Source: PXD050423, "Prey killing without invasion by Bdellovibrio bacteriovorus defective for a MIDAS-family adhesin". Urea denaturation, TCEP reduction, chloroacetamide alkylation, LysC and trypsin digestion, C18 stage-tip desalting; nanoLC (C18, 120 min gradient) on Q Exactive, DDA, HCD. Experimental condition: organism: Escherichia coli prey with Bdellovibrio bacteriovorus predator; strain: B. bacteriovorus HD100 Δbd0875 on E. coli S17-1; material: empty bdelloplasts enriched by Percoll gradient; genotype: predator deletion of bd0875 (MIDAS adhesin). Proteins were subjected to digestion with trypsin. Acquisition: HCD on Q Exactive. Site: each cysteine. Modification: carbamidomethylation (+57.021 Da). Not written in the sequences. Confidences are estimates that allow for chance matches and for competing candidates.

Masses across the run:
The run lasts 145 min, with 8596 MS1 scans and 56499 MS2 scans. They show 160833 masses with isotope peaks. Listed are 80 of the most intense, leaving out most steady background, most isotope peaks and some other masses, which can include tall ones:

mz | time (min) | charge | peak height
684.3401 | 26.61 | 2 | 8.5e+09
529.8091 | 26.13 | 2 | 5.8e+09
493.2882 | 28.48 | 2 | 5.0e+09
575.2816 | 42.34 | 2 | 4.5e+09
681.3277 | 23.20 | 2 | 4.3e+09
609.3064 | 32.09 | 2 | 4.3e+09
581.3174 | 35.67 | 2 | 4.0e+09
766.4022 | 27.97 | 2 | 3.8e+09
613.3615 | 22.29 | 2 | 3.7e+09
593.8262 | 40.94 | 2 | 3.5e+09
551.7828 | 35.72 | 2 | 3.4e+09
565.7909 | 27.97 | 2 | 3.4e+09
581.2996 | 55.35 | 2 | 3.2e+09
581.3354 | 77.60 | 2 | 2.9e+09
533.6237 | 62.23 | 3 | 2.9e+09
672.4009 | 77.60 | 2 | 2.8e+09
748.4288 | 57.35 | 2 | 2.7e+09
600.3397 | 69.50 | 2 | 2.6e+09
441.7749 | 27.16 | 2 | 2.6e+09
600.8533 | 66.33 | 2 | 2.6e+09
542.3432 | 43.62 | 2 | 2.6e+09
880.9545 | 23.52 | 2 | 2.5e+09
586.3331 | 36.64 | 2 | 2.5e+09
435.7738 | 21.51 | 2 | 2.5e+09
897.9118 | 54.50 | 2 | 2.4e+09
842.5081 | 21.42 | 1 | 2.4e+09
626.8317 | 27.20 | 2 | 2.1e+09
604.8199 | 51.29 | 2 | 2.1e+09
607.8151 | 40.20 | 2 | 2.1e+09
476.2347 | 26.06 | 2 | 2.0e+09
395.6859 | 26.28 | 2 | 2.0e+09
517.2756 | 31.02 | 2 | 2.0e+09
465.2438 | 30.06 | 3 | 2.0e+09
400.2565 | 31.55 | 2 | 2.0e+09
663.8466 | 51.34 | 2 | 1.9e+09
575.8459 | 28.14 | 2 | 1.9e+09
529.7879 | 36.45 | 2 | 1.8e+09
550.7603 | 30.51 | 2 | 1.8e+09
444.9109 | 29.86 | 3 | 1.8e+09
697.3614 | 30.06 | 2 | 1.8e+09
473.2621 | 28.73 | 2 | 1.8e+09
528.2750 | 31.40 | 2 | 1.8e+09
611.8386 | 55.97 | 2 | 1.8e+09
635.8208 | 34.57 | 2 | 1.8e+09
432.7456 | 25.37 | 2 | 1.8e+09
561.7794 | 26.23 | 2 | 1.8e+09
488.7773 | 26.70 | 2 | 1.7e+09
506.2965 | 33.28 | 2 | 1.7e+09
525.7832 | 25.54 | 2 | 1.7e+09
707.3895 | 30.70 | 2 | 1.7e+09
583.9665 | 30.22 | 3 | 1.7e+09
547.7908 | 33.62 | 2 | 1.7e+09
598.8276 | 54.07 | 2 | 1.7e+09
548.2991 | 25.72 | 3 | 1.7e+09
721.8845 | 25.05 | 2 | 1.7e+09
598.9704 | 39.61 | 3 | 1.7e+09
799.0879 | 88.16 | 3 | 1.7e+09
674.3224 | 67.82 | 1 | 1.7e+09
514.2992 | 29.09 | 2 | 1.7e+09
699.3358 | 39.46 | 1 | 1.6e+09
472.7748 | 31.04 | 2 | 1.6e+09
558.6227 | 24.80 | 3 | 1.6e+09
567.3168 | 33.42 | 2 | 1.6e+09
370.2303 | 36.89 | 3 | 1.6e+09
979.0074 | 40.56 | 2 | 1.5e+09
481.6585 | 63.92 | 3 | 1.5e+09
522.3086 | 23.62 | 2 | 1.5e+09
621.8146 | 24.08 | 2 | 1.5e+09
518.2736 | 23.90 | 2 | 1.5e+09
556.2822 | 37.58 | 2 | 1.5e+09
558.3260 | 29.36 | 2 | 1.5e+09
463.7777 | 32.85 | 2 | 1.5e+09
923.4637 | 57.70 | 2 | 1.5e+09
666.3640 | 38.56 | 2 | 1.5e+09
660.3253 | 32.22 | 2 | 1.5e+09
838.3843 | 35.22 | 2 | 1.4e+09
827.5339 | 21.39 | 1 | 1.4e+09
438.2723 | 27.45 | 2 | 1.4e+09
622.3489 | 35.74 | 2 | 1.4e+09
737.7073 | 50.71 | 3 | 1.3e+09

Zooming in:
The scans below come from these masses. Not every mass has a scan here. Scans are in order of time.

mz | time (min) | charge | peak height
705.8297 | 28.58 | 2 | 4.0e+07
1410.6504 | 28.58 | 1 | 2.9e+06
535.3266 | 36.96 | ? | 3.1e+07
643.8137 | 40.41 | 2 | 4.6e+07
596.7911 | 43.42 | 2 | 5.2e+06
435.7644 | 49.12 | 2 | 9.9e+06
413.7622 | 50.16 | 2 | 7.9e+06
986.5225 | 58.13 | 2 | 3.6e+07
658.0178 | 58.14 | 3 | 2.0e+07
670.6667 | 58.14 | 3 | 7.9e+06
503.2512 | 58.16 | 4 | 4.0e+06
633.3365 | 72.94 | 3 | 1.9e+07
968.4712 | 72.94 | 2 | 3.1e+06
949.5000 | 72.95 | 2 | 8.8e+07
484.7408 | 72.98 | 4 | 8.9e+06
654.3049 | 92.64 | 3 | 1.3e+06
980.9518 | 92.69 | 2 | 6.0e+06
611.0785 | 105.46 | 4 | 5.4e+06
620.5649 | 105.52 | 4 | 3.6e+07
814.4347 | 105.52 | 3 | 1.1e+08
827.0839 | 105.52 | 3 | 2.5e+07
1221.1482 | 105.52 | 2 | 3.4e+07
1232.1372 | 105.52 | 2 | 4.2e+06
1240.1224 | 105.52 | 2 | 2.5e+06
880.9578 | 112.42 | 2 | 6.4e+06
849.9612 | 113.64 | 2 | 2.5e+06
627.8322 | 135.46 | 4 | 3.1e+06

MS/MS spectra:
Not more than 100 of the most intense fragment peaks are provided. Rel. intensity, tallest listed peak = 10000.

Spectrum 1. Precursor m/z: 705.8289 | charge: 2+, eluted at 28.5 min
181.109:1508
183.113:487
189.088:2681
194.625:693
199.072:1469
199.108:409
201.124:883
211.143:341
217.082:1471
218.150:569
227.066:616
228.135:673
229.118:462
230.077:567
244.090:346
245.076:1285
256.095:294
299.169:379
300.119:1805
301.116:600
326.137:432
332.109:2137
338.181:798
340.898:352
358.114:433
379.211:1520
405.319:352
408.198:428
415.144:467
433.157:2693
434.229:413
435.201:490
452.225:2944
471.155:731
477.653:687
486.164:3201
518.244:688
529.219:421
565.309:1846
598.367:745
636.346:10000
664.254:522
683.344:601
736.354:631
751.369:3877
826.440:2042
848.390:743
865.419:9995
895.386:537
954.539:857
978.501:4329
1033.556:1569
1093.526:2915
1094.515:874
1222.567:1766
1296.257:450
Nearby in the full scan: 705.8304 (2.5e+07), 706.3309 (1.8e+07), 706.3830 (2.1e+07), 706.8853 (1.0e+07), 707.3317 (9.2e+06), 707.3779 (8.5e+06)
Likeliest peptide: TSEDINDALNYR
Assignment confidence: 99%
Matched peaks: b2 at 189.088, internal SE-H2O at 199.072, internal DI-CO at 201.124, internal SE at 217.082, internal ED-H2O at 227.066, internal IN at 228.135, internal DI at 229.118, internal ND at 230.077, internal ED at 245.076, internal ALN at 299.169, b3-H2O at 300.119, internal NDA at 301.116, internal SED at 332.109, y2 at 338.181, b4-H2O at 415.144, b4 at 433.157, y3-NH3 at 435.201, y3 at 452.225, y4 at 565.309, y5 at 636.346, y6 at 751.369, y7-NH3 at 848.390, y7 at 865.419, y8 at 978.501, y9 at 1093.526, y10 at 1222.567

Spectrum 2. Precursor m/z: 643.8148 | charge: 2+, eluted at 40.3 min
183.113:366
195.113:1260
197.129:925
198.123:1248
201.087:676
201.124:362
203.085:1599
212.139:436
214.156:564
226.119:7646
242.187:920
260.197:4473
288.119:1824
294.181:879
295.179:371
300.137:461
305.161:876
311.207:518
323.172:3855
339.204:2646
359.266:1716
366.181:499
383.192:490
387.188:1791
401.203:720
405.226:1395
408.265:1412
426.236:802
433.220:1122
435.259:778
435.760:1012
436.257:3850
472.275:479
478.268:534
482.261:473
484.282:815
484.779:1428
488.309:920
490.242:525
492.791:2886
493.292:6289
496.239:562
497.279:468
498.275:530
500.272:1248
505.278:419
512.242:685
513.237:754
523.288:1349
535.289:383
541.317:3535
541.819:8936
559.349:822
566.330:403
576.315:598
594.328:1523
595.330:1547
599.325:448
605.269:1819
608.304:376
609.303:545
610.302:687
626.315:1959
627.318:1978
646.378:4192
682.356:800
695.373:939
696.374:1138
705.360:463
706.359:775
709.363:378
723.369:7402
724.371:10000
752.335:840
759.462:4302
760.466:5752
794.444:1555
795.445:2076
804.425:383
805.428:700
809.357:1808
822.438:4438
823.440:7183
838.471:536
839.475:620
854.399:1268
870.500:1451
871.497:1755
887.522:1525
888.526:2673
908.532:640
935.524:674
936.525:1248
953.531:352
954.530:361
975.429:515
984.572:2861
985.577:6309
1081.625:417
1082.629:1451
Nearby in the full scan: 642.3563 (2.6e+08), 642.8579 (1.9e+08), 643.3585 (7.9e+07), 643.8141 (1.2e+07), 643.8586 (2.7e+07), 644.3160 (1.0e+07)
Likeliest peptide: [Gln->pyro-Glu]-QLAHGDFGPSFK
Assignment confidence: 90%
Matched peaks: a2 at 197.129, y2 at 294.181, a4 at 405.226, b4 at 433.220, y4 at 478.268, b5 at 490.242, y9++ at 496.239, y5 at 535.289, b6 at 605.269, y6 at 682.356, b7 at 752.335, b8 at 809.357, y8 at 854.399, b10-H2O at 975.429
Apparently also in the isolation window: MAPPQISAEVLK (2+), giving b2 at 203.085, y2 at 260.197, b3 at 300.137, y3 at 359.266, y4 at 488.309, y5 at 559.349, y6 at 646.378, y7 at 759.462, y8 at 887.522, y9 at 984.572, y10 at 1081.625

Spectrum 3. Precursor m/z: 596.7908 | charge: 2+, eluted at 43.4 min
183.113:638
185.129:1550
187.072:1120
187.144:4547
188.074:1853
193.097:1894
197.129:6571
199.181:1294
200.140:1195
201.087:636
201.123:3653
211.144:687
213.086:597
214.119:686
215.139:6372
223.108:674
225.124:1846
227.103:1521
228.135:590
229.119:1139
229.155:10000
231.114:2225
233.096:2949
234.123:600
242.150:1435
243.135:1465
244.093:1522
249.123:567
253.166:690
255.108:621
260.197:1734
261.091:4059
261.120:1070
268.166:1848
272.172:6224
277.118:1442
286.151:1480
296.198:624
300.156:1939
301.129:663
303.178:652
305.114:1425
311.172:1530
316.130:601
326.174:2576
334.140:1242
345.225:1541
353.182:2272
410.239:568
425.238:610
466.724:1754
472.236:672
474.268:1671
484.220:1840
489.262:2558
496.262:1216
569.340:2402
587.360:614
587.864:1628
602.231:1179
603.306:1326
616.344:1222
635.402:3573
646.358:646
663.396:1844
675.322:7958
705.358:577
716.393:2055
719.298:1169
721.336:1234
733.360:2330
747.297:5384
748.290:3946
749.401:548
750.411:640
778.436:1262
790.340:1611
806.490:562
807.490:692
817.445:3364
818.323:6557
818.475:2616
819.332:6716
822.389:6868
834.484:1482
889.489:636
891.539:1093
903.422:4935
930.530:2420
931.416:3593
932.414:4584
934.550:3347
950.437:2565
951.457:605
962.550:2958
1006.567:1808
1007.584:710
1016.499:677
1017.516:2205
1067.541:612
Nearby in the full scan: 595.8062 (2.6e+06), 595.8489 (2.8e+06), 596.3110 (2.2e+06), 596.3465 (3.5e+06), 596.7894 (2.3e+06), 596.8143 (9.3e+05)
Likeliest peptide: ELQFGEWQR
Assignment confidence: 99%
Matched peaks: a2 at 215.139, b2-H2O at 225.124, b2 at 243.135, y2-NH3 at 286.151, y2 at 303.178, b3-H2O at 353.182, y7-H2O++ at 466.724, y3-NH3 at 472.236, y3 at 489.262, y5 at 675.322, y6 at 822.389, y7 at 950.437

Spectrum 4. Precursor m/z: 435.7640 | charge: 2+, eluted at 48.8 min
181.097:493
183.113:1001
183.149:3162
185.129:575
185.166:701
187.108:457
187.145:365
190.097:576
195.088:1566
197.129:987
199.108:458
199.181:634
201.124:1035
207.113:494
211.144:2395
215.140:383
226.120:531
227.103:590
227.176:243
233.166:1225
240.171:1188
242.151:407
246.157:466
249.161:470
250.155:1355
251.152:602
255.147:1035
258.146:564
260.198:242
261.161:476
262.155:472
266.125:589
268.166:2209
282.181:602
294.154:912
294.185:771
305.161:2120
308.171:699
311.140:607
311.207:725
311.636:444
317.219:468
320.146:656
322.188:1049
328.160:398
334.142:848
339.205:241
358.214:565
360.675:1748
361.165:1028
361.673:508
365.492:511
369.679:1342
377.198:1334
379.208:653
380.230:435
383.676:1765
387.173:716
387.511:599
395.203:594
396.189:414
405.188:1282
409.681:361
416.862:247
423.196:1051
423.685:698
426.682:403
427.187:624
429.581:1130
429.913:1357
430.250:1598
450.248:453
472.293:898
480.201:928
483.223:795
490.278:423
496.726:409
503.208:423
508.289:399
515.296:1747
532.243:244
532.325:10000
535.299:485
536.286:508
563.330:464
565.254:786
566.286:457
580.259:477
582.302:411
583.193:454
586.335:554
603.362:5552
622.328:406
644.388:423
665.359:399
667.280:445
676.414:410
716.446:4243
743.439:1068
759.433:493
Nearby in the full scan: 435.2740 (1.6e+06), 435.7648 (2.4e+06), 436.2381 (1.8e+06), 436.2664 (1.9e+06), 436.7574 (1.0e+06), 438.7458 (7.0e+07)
Likeliest peptide: GPLAPLFR
Assignment confidence: 95%
Matched peaks: a3 at 240.171, b3-H2O at 250.155, b3 at 268.166, internal PLA at 282.181, y2-NH3 at 305.161, a4 at 311.207, y2 at 322.188, b4 at 339.205, internal PLF at 358.214, y4-NH3 at 515.296, y4 at 532.325, y5-NH3 at 586.335, y5 at 603.362, y6 at 716.446

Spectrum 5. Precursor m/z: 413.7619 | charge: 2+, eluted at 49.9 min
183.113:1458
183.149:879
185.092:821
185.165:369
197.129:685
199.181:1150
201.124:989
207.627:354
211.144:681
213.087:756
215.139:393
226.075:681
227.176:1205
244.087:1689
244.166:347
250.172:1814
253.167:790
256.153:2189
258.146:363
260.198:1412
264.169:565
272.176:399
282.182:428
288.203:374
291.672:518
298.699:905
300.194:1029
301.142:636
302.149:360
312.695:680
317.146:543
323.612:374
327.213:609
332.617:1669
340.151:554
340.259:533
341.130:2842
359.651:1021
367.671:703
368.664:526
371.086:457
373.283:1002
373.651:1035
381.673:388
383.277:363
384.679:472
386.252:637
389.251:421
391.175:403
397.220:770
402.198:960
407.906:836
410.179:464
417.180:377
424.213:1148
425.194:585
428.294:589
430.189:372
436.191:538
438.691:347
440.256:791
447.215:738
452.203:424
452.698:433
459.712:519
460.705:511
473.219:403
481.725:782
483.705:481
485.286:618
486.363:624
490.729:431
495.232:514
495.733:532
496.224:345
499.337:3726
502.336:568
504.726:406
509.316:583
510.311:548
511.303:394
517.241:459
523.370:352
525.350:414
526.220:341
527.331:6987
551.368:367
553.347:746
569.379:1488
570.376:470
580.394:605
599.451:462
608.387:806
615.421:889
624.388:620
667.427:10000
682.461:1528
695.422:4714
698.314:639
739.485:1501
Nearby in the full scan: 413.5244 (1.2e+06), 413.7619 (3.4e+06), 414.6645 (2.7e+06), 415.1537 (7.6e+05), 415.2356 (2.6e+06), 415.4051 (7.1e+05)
Likeliest peptide: SGLRLPAL
Assignment confidence: 99%
Matched peaks: b4++ at 207.627, b3 at 258.146, b5++ at 264.169, y3-H2O at 282.182, y3 at 300.194, b6++ at 312.695, internal GLR at 327.213, internal LRL at 383.277, b4-NH3 at 397.220, a5 at 499.337, b5-H2O at 509.316, b5-NH3 at 510.311, b5 at 527.331, y5 at 569.379, b6 at 624.388, a7 at 667.427, y6 at 682.461, b7 at 695.422, y7 at 739.485

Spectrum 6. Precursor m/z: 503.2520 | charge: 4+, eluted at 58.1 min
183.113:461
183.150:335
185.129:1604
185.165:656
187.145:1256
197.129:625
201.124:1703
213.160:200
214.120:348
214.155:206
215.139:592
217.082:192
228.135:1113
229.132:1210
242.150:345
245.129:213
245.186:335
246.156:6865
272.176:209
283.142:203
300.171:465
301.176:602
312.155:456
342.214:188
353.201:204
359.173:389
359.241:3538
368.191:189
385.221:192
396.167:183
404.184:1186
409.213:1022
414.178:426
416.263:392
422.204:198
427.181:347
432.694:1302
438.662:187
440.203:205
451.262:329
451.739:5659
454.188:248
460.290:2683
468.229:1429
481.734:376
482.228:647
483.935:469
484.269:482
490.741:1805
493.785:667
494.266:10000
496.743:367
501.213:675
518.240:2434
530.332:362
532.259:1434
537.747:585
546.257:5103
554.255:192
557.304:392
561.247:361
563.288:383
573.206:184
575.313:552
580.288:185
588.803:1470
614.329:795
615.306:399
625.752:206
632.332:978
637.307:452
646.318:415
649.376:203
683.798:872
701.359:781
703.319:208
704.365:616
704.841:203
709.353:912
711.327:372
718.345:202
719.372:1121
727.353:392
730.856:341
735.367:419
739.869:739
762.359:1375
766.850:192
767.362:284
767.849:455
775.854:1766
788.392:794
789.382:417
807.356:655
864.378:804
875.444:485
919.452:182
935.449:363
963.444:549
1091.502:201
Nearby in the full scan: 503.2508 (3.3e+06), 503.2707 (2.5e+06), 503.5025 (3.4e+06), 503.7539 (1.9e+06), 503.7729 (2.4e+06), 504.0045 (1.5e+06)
Likeliest peptide: AIVQLEDGVQISSGDTLAR and a calcium ion in place of two protons (+37.947 Da), position not fixed by the fragments
Assignment confidence: 90%
Matched peaks: b2 at 185.129, y2-NH3 at 229.132, y2 at 246.156, y3-NH3 at 342.214, y3 at 359.241, y9-NH3++ at 451.739, y4 at 460.290, y5-H2O at 557.304, y5 at 575.313, y6-H2O at 614.329, y6-NH3 at 615.306, y6 at 632.332, y7-H2O at 701.359, y7 at 719.372, y8-H2O at 788.392, y8-NH3 at 789.382, b7 at 807.356, b8 at 864.378, a9 at 935.449, b9 at 963.444, b10 at 1091.502

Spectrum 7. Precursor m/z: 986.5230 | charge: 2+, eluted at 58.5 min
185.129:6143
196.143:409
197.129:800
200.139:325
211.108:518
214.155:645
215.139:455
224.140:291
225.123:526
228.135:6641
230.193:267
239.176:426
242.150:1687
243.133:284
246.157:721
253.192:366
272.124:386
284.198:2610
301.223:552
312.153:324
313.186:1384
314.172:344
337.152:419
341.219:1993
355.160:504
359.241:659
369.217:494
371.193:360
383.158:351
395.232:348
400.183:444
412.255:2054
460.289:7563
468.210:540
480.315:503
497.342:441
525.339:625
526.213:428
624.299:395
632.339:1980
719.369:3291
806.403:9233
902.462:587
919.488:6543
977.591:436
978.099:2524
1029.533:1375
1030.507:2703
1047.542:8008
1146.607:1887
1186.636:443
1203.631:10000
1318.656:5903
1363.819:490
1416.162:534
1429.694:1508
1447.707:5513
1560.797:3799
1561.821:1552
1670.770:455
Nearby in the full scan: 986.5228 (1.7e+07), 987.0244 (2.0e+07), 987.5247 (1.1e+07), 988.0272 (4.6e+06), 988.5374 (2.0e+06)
Compared with scan 6, this peptide measures about 37.95 Da lighter. Recurring here: that scan's b2, y2, y3, y4, y6 and y7.
Likeliest peptide: AIVQLEDGVQISSGDTLAR
Assignment confidence: 99%
Matched peaks: b2 at 185.129, internal TL-H2O at 197.129, internal VQ-CO at 200.139, internal QL-CO at 214.155, internal TL at 215.139, internal LE-H2O at 225.123, internal VQ at 228.135, internal QL at 242.150, internal LE at 243.133, y2 at 246.157, internal DGV at 272.124, b3 at 284.198, internal IVQ at 341.219, y3 at 359.241, internal QLE at 371.193, b4-NH3 at 395.232, internal DGVQ at 400.183, b4 at 412.255, y4 at 460.289, b5 at 525.339, y6 at 632.339, y7 at 719.369, y8 at 806.403, y9-NH3 at 902.462, y9 at 919.488, y10-H2O at 1029.533, y10 at 1047.542, y11 at 1146.607, y12 at 1203.631, y13 at 1318.656, y14-H2O at 1429.694, y14 at 1447.707, y15 at 1560.797

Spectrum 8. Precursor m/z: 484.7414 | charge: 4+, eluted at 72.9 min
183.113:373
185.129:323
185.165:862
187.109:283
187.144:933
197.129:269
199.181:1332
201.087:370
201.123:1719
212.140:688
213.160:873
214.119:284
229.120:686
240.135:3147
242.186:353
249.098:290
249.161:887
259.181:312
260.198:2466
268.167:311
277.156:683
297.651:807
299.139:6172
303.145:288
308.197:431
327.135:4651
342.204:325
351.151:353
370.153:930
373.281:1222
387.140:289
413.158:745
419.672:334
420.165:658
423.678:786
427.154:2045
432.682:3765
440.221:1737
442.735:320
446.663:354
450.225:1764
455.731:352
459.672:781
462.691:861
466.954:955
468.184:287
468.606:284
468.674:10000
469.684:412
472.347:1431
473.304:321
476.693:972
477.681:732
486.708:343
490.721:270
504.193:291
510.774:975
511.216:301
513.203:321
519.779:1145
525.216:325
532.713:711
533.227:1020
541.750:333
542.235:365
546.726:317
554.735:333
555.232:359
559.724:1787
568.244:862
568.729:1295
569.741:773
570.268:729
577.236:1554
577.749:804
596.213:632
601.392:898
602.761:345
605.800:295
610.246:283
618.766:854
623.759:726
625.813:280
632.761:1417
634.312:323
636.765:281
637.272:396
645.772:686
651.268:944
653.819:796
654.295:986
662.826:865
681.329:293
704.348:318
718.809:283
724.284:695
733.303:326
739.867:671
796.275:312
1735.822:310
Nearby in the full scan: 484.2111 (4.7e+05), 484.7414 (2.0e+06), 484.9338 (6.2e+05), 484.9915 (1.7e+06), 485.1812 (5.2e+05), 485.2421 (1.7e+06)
Likeliest peptide: YYLATGGGDISQAEVLLK with a calcium ion in place of two protons (+37.947 Da); the site is not settled
Assignment confidence: 90%
Matched peaks: y3++ at 187.144, y2-H2O at 242.186, y2 at 260.198, a2 at 299.139, b2 at 327.135, internal EVL at 342.204, y3 at 373.281, b3 at 440.221, y4 at 472.347, y5 at 601.392, y11++ at 605.800, y12++ at 634.312, y13-H2O++ at 653.819, y13++ at 662.826, y14-H2O++ at 704.348, y15-H2O++ at 739.867

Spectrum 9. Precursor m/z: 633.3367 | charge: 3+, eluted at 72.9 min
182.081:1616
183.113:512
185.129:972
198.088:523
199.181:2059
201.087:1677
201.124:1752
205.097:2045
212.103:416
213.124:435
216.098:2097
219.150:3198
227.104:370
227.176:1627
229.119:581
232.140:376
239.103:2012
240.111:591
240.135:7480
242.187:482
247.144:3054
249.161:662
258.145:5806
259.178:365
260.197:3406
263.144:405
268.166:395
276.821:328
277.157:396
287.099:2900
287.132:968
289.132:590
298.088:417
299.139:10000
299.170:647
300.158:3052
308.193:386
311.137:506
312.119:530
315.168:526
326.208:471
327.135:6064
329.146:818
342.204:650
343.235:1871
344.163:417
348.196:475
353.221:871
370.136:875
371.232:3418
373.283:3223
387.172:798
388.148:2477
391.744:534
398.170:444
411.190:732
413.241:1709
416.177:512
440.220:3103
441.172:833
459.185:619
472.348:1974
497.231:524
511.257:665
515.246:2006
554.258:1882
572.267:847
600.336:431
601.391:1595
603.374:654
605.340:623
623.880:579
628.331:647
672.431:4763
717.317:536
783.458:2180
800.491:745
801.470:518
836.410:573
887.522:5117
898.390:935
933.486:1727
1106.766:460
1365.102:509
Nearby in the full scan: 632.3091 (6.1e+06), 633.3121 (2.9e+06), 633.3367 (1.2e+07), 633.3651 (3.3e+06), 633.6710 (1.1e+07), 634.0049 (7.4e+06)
Relative to scan 8, this peptide measures about 37.95 Da lighter. Shared peaks include that scan's b2, b3, y2, y3, y4 and y5.
Likeliest peptide: YYLATGGGDISQAEVLLK
Assignment confidence: 99%
Matched peaks: internal TGG-H2O at 198.088, internal TGG at 216.098, y2-H2O at 242.187, y2 at 260.197, internal GGGD at 287.099, a2 at 299.139, internal AEV at 300.158, internal QAE-H2O at 311.137, b2 at 327.135, internal QAE at 329.146, internal EVL at 342.204, internal YLA at 348.196, y3 at 373.283, y7-H2O++ at 391.744, internal AEVL at 413.241, internal SQAE at 416.177, b3 at 440.220, y4 at 472.348, b4 at 511.257, y5 at 601.391, y6 at 672.431, y7-NH3 at 783.458, y7 at 800.491, y8 at 887.522, b9 at 898.390

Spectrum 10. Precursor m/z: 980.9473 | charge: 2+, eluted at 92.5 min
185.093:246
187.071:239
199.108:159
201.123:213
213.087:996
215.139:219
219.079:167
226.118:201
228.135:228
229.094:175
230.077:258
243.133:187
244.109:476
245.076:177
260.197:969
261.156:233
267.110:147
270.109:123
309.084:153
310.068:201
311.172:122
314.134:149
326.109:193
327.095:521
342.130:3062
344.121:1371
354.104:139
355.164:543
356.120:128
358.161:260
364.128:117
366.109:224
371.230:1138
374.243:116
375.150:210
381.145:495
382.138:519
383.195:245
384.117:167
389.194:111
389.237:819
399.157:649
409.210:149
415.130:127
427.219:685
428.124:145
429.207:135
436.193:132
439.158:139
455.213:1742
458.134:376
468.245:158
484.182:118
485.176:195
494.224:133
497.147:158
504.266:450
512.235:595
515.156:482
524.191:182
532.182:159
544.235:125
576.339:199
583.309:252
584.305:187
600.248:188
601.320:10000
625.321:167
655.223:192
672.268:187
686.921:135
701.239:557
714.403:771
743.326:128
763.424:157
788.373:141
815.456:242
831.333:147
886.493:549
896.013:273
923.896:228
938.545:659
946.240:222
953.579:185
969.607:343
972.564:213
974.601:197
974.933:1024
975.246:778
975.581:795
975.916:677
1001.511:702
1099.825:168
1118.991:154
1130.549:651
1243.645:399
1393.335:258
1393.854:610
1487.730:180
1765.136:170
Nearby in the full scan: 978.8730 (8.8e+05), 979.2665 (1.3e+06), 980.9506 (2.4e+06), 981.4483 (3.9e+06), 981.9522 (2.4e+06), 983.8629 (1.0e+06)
Likeliest peptide: NGGDMGWLEDATIPDELK
Assignment confidence: 90%
Matched peaks: internal PD-CO at 185.093, internal DA at 187.071, internal PD at 213.087, internal TI at 215.139, b3 at 229.094, internal GGD at 230.077, internal LE at 243.133, internal GW at 244.109, internal ED at 245.076, y2 at 260.197, b4-H2O at 326.109, b4-NH3 at 327.095, internal PDE at 342.130, b4 at 344.121, internal LED at 358.161, y3-H2O at 371.230, internal MGW at 375.150, y3 at 389.237, internal TIPD at 427.219, internal IPDE at 455.213, b5-NH3 at 458.134, y4 at 504.266, b6-NH3 at 515.156, b6 at 532.182, y5-H2O at 583.309, y5 at 601.320, b7-NH3 at 701.239, y6 at 714.403, y7 at 815.456, y8 at 886.493, y9 at 1001.511, y10 at 1130.549, y11 at 1243.645

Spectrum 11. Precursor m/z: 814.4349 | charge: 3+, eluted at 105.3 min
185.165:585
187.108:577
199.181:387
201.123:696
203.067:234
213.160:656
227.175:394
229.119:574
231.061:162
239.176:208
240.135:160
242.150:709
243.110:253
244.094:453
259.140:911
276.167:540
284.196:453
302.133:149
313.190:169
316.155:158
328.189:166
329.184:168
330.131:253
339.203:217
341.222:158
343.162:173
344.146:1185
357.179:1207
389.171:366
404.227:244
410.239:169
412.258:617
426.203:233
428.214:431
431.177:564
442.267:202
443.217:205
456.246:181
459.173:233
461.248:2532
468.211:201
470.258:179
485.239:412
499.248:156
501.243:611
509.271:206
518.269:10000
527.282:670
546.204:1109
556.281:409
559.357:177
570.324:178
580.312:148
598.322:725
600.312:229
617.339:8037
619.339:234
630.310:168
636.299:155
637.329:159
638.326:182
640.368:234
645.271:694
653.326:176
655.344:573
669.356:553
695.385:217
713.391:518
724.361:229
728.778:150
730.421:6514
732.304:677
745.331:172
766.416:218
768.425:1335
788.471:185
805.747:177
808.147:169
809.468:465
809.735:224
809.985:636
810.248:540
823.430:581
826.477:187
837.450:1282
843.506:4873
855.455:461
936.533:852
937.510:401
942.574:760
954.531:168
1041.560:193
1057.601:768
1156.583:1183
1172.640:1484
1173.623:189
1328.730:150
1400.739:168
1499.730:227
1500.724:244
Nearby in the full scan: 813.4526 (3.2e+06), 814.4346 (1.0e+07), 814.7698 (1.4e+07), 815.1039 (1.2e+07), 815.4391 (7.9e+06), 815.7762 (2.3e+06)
Likeliest peptide: VALQDAGLSVSDIDDVILVGGQTR
Assignment confidence: 99%
Matched peaks: internal VI-CO at 185.165, internal SV at 187.108, internal IL-CO at 199.181, internal LS at 201.123, internal SD at 203.067, internal VI at 213.160, internal IL at 227.175, internal DI at 229.119, internal DD at 231.061, internal LQ at 242.150, internal GGQ at 243.110, internal QD at 244.094, y2-NH3 at 259.140, y2 at 276.167, b3 at 284.196, internal VSD at 302.133, internal ALQ at 313.190, internal DVI at 328.189, internal AGLS at 329.184, internal DDV at 330.131, internal DID at 344.146, internal LQD at 357.179, y3 at 404.227, b4 at 412.258, internal ALQD at 428.214, internal SDID at 431.177, internal IDDV at 443.217, internal DIDD at 459.173, y4 at 461.248, y5-NH3 at 501.243, b5-H2O at 509.271, y5 at 518.269, b5 at 527.282, a6 at 570.324, b6-H2O at 580.312, b6 at 598.322, y6-NH3 at 600.312, y6 at 617.339, b7-H2O at 637.329, b7 at 655.344, y7-NH3 at 713.391, y7 at 730.421, b8 at 768.425, y8-NH3 at 826.477, y16++ at 837.450, y8 at 843.506, b9 at 855.455, b10-NH3 at 937.510, y9 at 942.574, b10 at 954.531, b11 at 1041.560, y10 at 1057.601, b12 at 1156.583, y11 at 1172.640, y13 at 1400.739, b15 at 1499.730, b15 isotope at 1500.724

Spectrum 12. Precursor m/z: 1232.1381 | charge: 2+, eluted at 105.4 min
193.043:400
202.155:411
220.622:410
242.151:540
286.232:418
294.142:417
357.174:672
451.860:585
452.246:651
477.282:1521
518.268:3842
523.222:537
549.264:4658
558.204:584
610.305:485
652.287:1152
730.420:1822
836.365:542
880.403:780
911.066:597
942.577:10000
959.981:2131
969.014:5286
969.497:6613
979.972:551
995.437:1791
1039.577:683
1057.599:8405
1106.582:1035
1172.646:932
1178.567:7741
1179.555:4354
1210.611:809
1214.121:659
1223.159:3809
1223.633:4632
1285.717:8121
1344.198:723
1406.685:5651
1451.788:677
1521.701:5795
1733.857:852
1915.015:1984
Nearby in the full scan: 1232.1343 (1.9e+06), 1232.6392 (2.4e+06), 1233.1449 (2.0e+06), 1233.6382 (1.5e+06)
Likeliest peptide: VALQDAGLSVSDIDDVILVGGQTR and a sodium ion in place of a proton (+21.982 Da), position not fixed by the fragments
Assignment confidence: 40%
Matched peaks: internal LQ at 242.151, y5 at 518.268, b5 at 549.264, y7 at 730.420, y9 at 942.577, y10 at 1057.599, b12 at 1178.567, p-NH3++ at 1223.633, y12 at 1285.717, b14 at 1406.685, b15 at 1521.701, b17 at 1733.857, y19 at 1915.015

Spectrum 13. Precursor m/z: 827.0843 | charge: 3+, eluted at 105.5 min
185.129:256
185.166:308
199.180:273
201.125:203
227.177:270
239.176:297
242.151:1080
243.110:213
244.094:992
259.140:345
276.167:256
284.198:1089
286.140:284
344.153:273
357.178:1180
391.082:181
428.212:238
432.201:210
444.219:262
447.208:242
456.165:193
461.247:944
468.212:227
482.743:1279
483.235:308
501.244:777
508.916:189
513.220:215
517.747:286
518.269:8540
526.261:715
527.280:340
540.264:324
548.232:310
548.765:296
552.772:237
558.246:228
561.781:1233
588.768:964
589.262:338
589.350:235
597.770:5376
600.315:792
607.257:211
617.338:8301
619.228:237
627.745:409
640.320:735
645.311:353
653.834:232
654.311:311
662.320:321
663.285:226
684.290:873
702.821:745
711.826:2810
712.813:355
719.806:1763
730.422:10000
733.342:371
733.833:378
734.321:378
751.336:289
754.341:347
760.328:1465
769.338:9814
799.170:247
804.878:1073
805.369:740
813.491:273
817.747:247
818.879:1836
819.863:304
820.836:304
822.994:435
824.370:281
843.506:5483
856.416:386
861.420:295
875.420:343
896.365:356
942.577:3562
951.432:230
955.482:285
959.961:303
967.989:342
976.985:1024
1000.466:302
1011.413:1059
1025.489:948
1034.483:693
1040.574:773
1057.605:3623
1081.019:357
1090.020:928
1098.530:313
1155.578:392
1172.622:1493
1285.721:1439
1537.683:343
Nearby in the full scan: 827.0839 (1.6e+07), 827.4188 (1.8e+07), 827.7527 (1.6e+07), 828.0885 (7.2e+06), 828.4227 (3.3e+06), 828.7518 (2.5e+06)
Against scan 11, this peptide measures about 37.95 Da heavier. The peaks in common include that scan's y4, y5, y6, y7, y8, y9, y10 and y11. Shifted by that mass, divided by the ion's charge: scan 11's b15 to 1537.683, y16++ to 856.416.
Likeliest peptide: VALQDAGLSVSDIDDVILVGGQTR + a calcium ion in place of two protons (+37.947 Da) (site open)
Assignment confidence: 90%
Matched peaks: internal AL at 185.129, internal IL-CO at 199.180, internal LS at 201.125, internal IL at 227.177, internal LQ at 242.151, internal GGQ at 243.110, internal QD at 244.094, y2-NH3 at 259.140, y2 at 276.167, b3 at 284.198, internal LQD at 357.178, internal ALQD at 428.212, y4-NH3 at 444.219, y4 at 461.247, y5-NH3 at 501.244, y5 at 518.269, b5 at 527.280, y6-NH3 at 600.315, y6 at 617.338, y7 at 730.422, y8 at 843.506, y16++ at 856.416, y9 at 942.577, y19-H2O++ at 967.989, y19++ at 976.985, y20-H2O++ at 1025.489, y10-NH3 at 1040.574, y10 at 1057.605, y21-NH3++ at 1090.020, y21++ at 1098.530, y11 at 1172.622, y12 at 1285.721, b15 at 1537.683

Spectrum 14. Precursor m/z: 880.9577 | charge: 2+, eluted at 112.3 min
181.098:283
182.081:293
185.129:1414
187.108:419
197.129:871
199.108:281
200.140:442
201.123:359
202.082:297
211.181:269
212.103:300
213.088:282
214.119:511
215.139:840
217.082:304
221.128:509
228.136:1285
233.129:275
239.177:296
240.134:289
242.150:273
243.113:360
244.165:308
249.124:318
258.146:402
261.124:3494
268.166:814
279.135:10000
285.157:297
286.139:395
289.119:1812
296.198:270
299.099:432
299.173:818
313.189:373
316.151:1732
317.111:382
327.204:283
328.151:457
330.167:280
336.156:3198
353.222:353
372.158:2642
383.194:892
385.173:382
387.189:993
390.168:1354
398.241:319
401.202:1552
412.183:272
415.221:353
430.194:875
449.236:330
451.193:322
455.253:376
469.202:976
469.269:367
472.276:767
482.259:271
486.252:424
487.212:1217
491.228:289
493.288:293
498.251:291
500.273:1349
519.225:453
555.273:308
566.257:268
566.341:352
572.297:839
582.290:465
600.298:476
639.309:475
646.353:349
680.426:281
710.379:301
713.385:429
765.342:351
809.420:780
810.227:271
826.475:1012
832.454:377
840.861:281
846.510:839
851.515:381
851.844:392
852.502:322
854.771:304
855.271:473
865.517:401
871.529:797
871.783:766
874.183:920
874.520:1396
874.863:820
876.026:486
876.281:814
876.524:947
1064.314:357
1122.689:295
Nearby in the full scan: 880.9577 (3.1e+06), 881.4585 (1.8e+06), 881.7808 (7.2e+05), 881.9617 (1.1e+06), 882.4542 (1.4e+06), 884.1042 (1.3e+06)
Likeliest peptide: AITDVVNIGIGGSDLGPY
Assignment confidence: 99%
Matched peaks: y1 at 182.081, b2 at 185.129, internal GGS at 202.082, internal GIG at 228.136, y2-H2O at 261.124, b3-H2O at 268.166, y2 at 279.135, internal NIG at 285.157, internal DLG at 286.139, internal VVN at 313.189, internal TDV at 316.151, internal GGSD at 317.111, internal VNI at 327.204, internal ITD at 330.167, y3 at 336.156, b4-H2O at 383.194, internal NIGI at 398.241, b4 at 401.202, internal TDVV at 415.221, y4 at 449.236, a5 at 472.276, b5-H2O at 482.259, b5 at 500.273, b7 at 713.385, y8 at 765.342, b8 at 826.475

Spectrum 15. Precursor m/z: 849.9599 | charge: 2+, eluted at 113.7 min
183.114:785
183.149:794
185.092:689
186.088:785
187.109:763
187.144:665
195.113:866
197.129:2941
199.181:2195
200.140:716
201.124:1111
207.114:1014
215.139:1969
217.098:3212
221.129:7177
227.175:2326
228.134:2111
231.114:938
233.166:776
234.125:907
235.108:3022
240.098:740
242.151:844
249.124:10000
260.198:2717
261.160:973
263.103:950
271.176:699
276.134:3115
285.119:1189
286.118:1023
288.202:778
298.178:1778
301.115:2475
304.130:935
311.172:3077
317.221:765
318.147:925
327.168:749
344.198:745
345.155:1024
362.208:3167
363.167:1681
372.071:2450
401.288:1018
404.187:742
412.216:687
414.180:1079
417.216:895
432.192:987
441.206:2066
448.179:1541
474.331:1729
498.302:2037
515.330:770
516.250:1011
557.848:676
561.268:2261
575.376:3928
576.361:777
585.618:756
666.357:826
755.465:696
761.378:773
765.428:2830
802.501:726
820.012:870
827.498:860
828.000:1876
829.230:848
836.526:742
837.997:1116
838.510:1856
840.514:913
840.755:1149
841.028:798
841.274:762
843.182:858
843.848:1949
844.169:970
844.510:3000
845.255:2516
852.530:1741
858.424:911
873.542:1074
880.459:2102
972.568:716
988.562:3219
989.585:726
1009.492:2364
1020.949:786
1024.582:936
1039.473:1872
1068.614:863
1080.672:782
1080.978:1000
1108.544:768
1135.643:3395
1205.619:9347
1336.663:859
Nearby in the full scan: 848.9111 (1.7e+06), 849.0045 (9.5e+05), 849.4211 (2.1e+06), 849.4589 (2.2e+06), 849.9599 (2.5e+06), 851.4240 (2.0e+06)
Likeliest peptide: GAFSSIFDANITTLIK selected as M+1
Assignment confidence: 90%
Matched peaks: y2 at 260.198, b3 at 276.134, b4-H2O at 345.155, b4 at 363.167, b5-H2O at 432.192, y4 at 474.331, y5 at 575.376, y7 at 802.501, y8 at 873.542, y9 at 988.562, y10 at 1135.643

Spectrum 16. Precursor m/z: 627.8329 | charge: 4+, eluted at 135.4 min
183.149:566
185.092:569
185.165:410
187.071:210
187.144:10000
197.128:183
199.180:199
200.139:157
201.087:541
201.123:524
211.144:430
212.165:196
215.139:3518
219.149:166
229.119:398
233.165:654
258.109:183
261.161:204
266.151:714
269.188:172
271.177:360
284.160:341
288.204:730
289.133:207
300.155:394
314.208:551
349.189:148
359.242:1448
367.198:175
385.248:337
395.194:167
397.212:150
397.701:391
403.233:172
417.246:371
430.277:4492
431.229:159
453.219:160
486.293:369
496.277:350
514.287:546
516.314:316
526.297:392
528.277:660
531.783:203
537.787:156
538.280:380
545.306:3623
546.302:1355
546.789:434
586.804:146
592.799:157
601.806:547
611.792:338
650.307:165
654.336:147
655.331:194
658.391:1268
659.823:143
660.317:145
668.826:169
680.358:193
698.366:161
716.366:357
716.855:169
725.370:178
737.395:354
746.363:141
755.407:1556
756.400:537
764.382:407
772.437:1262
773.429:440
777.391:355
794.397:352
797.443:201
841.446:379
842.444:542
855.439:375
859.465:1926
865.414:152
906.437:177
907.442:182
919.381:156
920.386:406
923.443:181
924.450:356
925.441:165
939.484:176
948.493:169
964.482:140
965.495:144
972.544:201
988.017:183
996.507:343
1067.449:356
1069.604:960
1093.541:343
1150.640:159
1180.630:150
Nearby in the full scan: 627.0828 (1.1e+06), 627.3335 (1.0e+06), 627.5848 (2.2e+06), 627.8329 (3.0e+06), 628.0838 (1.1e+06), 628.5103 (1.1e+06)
Likeliest peptide: no confident match

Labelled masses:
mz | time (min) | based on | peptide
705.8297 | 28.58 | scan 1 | TSEDINDALNYR
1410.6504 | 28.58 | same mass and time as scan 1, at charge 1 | TSEDINDALNYR
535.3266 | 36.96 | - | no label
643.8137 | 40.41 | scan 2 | [Gln->pyro-Glu]-QLAHGDFGPSFK
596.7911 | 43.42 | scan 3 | ELQFGEWQR
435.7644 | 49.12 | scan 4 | GPLAPLFR
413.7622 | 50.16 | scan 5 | SGLRLPAL
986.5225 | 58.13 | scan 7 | AIVQLEDGVQISSGDTLAR
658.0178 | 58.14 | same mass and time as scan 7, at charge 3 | AIVQLEDGVQISSGDTLAR
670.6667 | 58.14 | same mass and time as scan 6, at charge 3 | AIVQLEDGVQISSGDTLAR + a calcium ion in place of two protons (+37.947 Da) (site open)
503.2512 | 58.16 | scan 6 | AIVQLEDGVQISSGDTLAR and a calcium ion in place of two protons (+37.947 Da), position not fixed by the fragments
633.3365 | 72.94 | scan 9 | YYLATGGGDISQAEVLLK
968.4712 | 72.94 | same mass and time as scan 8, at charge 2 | YYLATGGGDISQAEVLLK and a calcium ion in place of two protons (+37.947 Da), position not fixed by the fragments
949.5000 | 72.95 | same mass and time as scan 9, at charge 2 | YYLATGGGDISQAEVLLK
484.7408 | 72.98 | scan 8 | YYLATGGGDISQAEVLLK with a calcium ion in place of two protons (+37.947 Da) (unlocalised)
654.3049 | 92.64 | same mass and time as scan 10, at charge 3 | NGGDMGWLEDATIPDELK
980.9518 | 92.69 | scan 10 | NGGDMGWLEDATIPDELK
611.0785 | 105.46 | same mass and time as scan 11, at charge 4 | VALQDAGLSVSDIDDVILVGGQTR
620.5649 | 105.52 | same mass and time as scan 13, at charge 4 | VALQDAGLSVSDIDDVILVGGQTR with a calcium ion in place of two protons (+37.947 Da) (unlocalised)
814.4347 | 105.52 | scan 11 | VALQDAGLSVSDIDDVILVGGQTR
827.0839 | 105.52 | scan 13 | VALQDAGLSVSDIDDVILVGGQTR + a calcium ion in place of two protons (+37.947 Da) (site open)
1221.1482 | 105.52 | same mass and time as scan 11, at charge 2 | VALQDAGLSVSDIDDVILVGGQTR
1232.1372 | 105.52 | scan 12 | VALQDAGLSVSDIDDVILVGGQTR plus a sodium ion in place of a proton (+21.982 Da), site not determined (only a guess)
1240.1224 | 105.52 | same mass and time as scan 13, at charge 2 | VALQDAGLSVSDIDDVILVGGQTR and a calcium ion in place of two protons (+37.947 Da), position not fixed by the fragments
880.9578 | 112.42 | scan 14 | AITDVVNIGIGGSDLGPY
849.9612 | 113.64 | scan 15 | GAFSSIFDANITTLIK selected as M+1
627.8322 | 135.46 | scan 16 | no label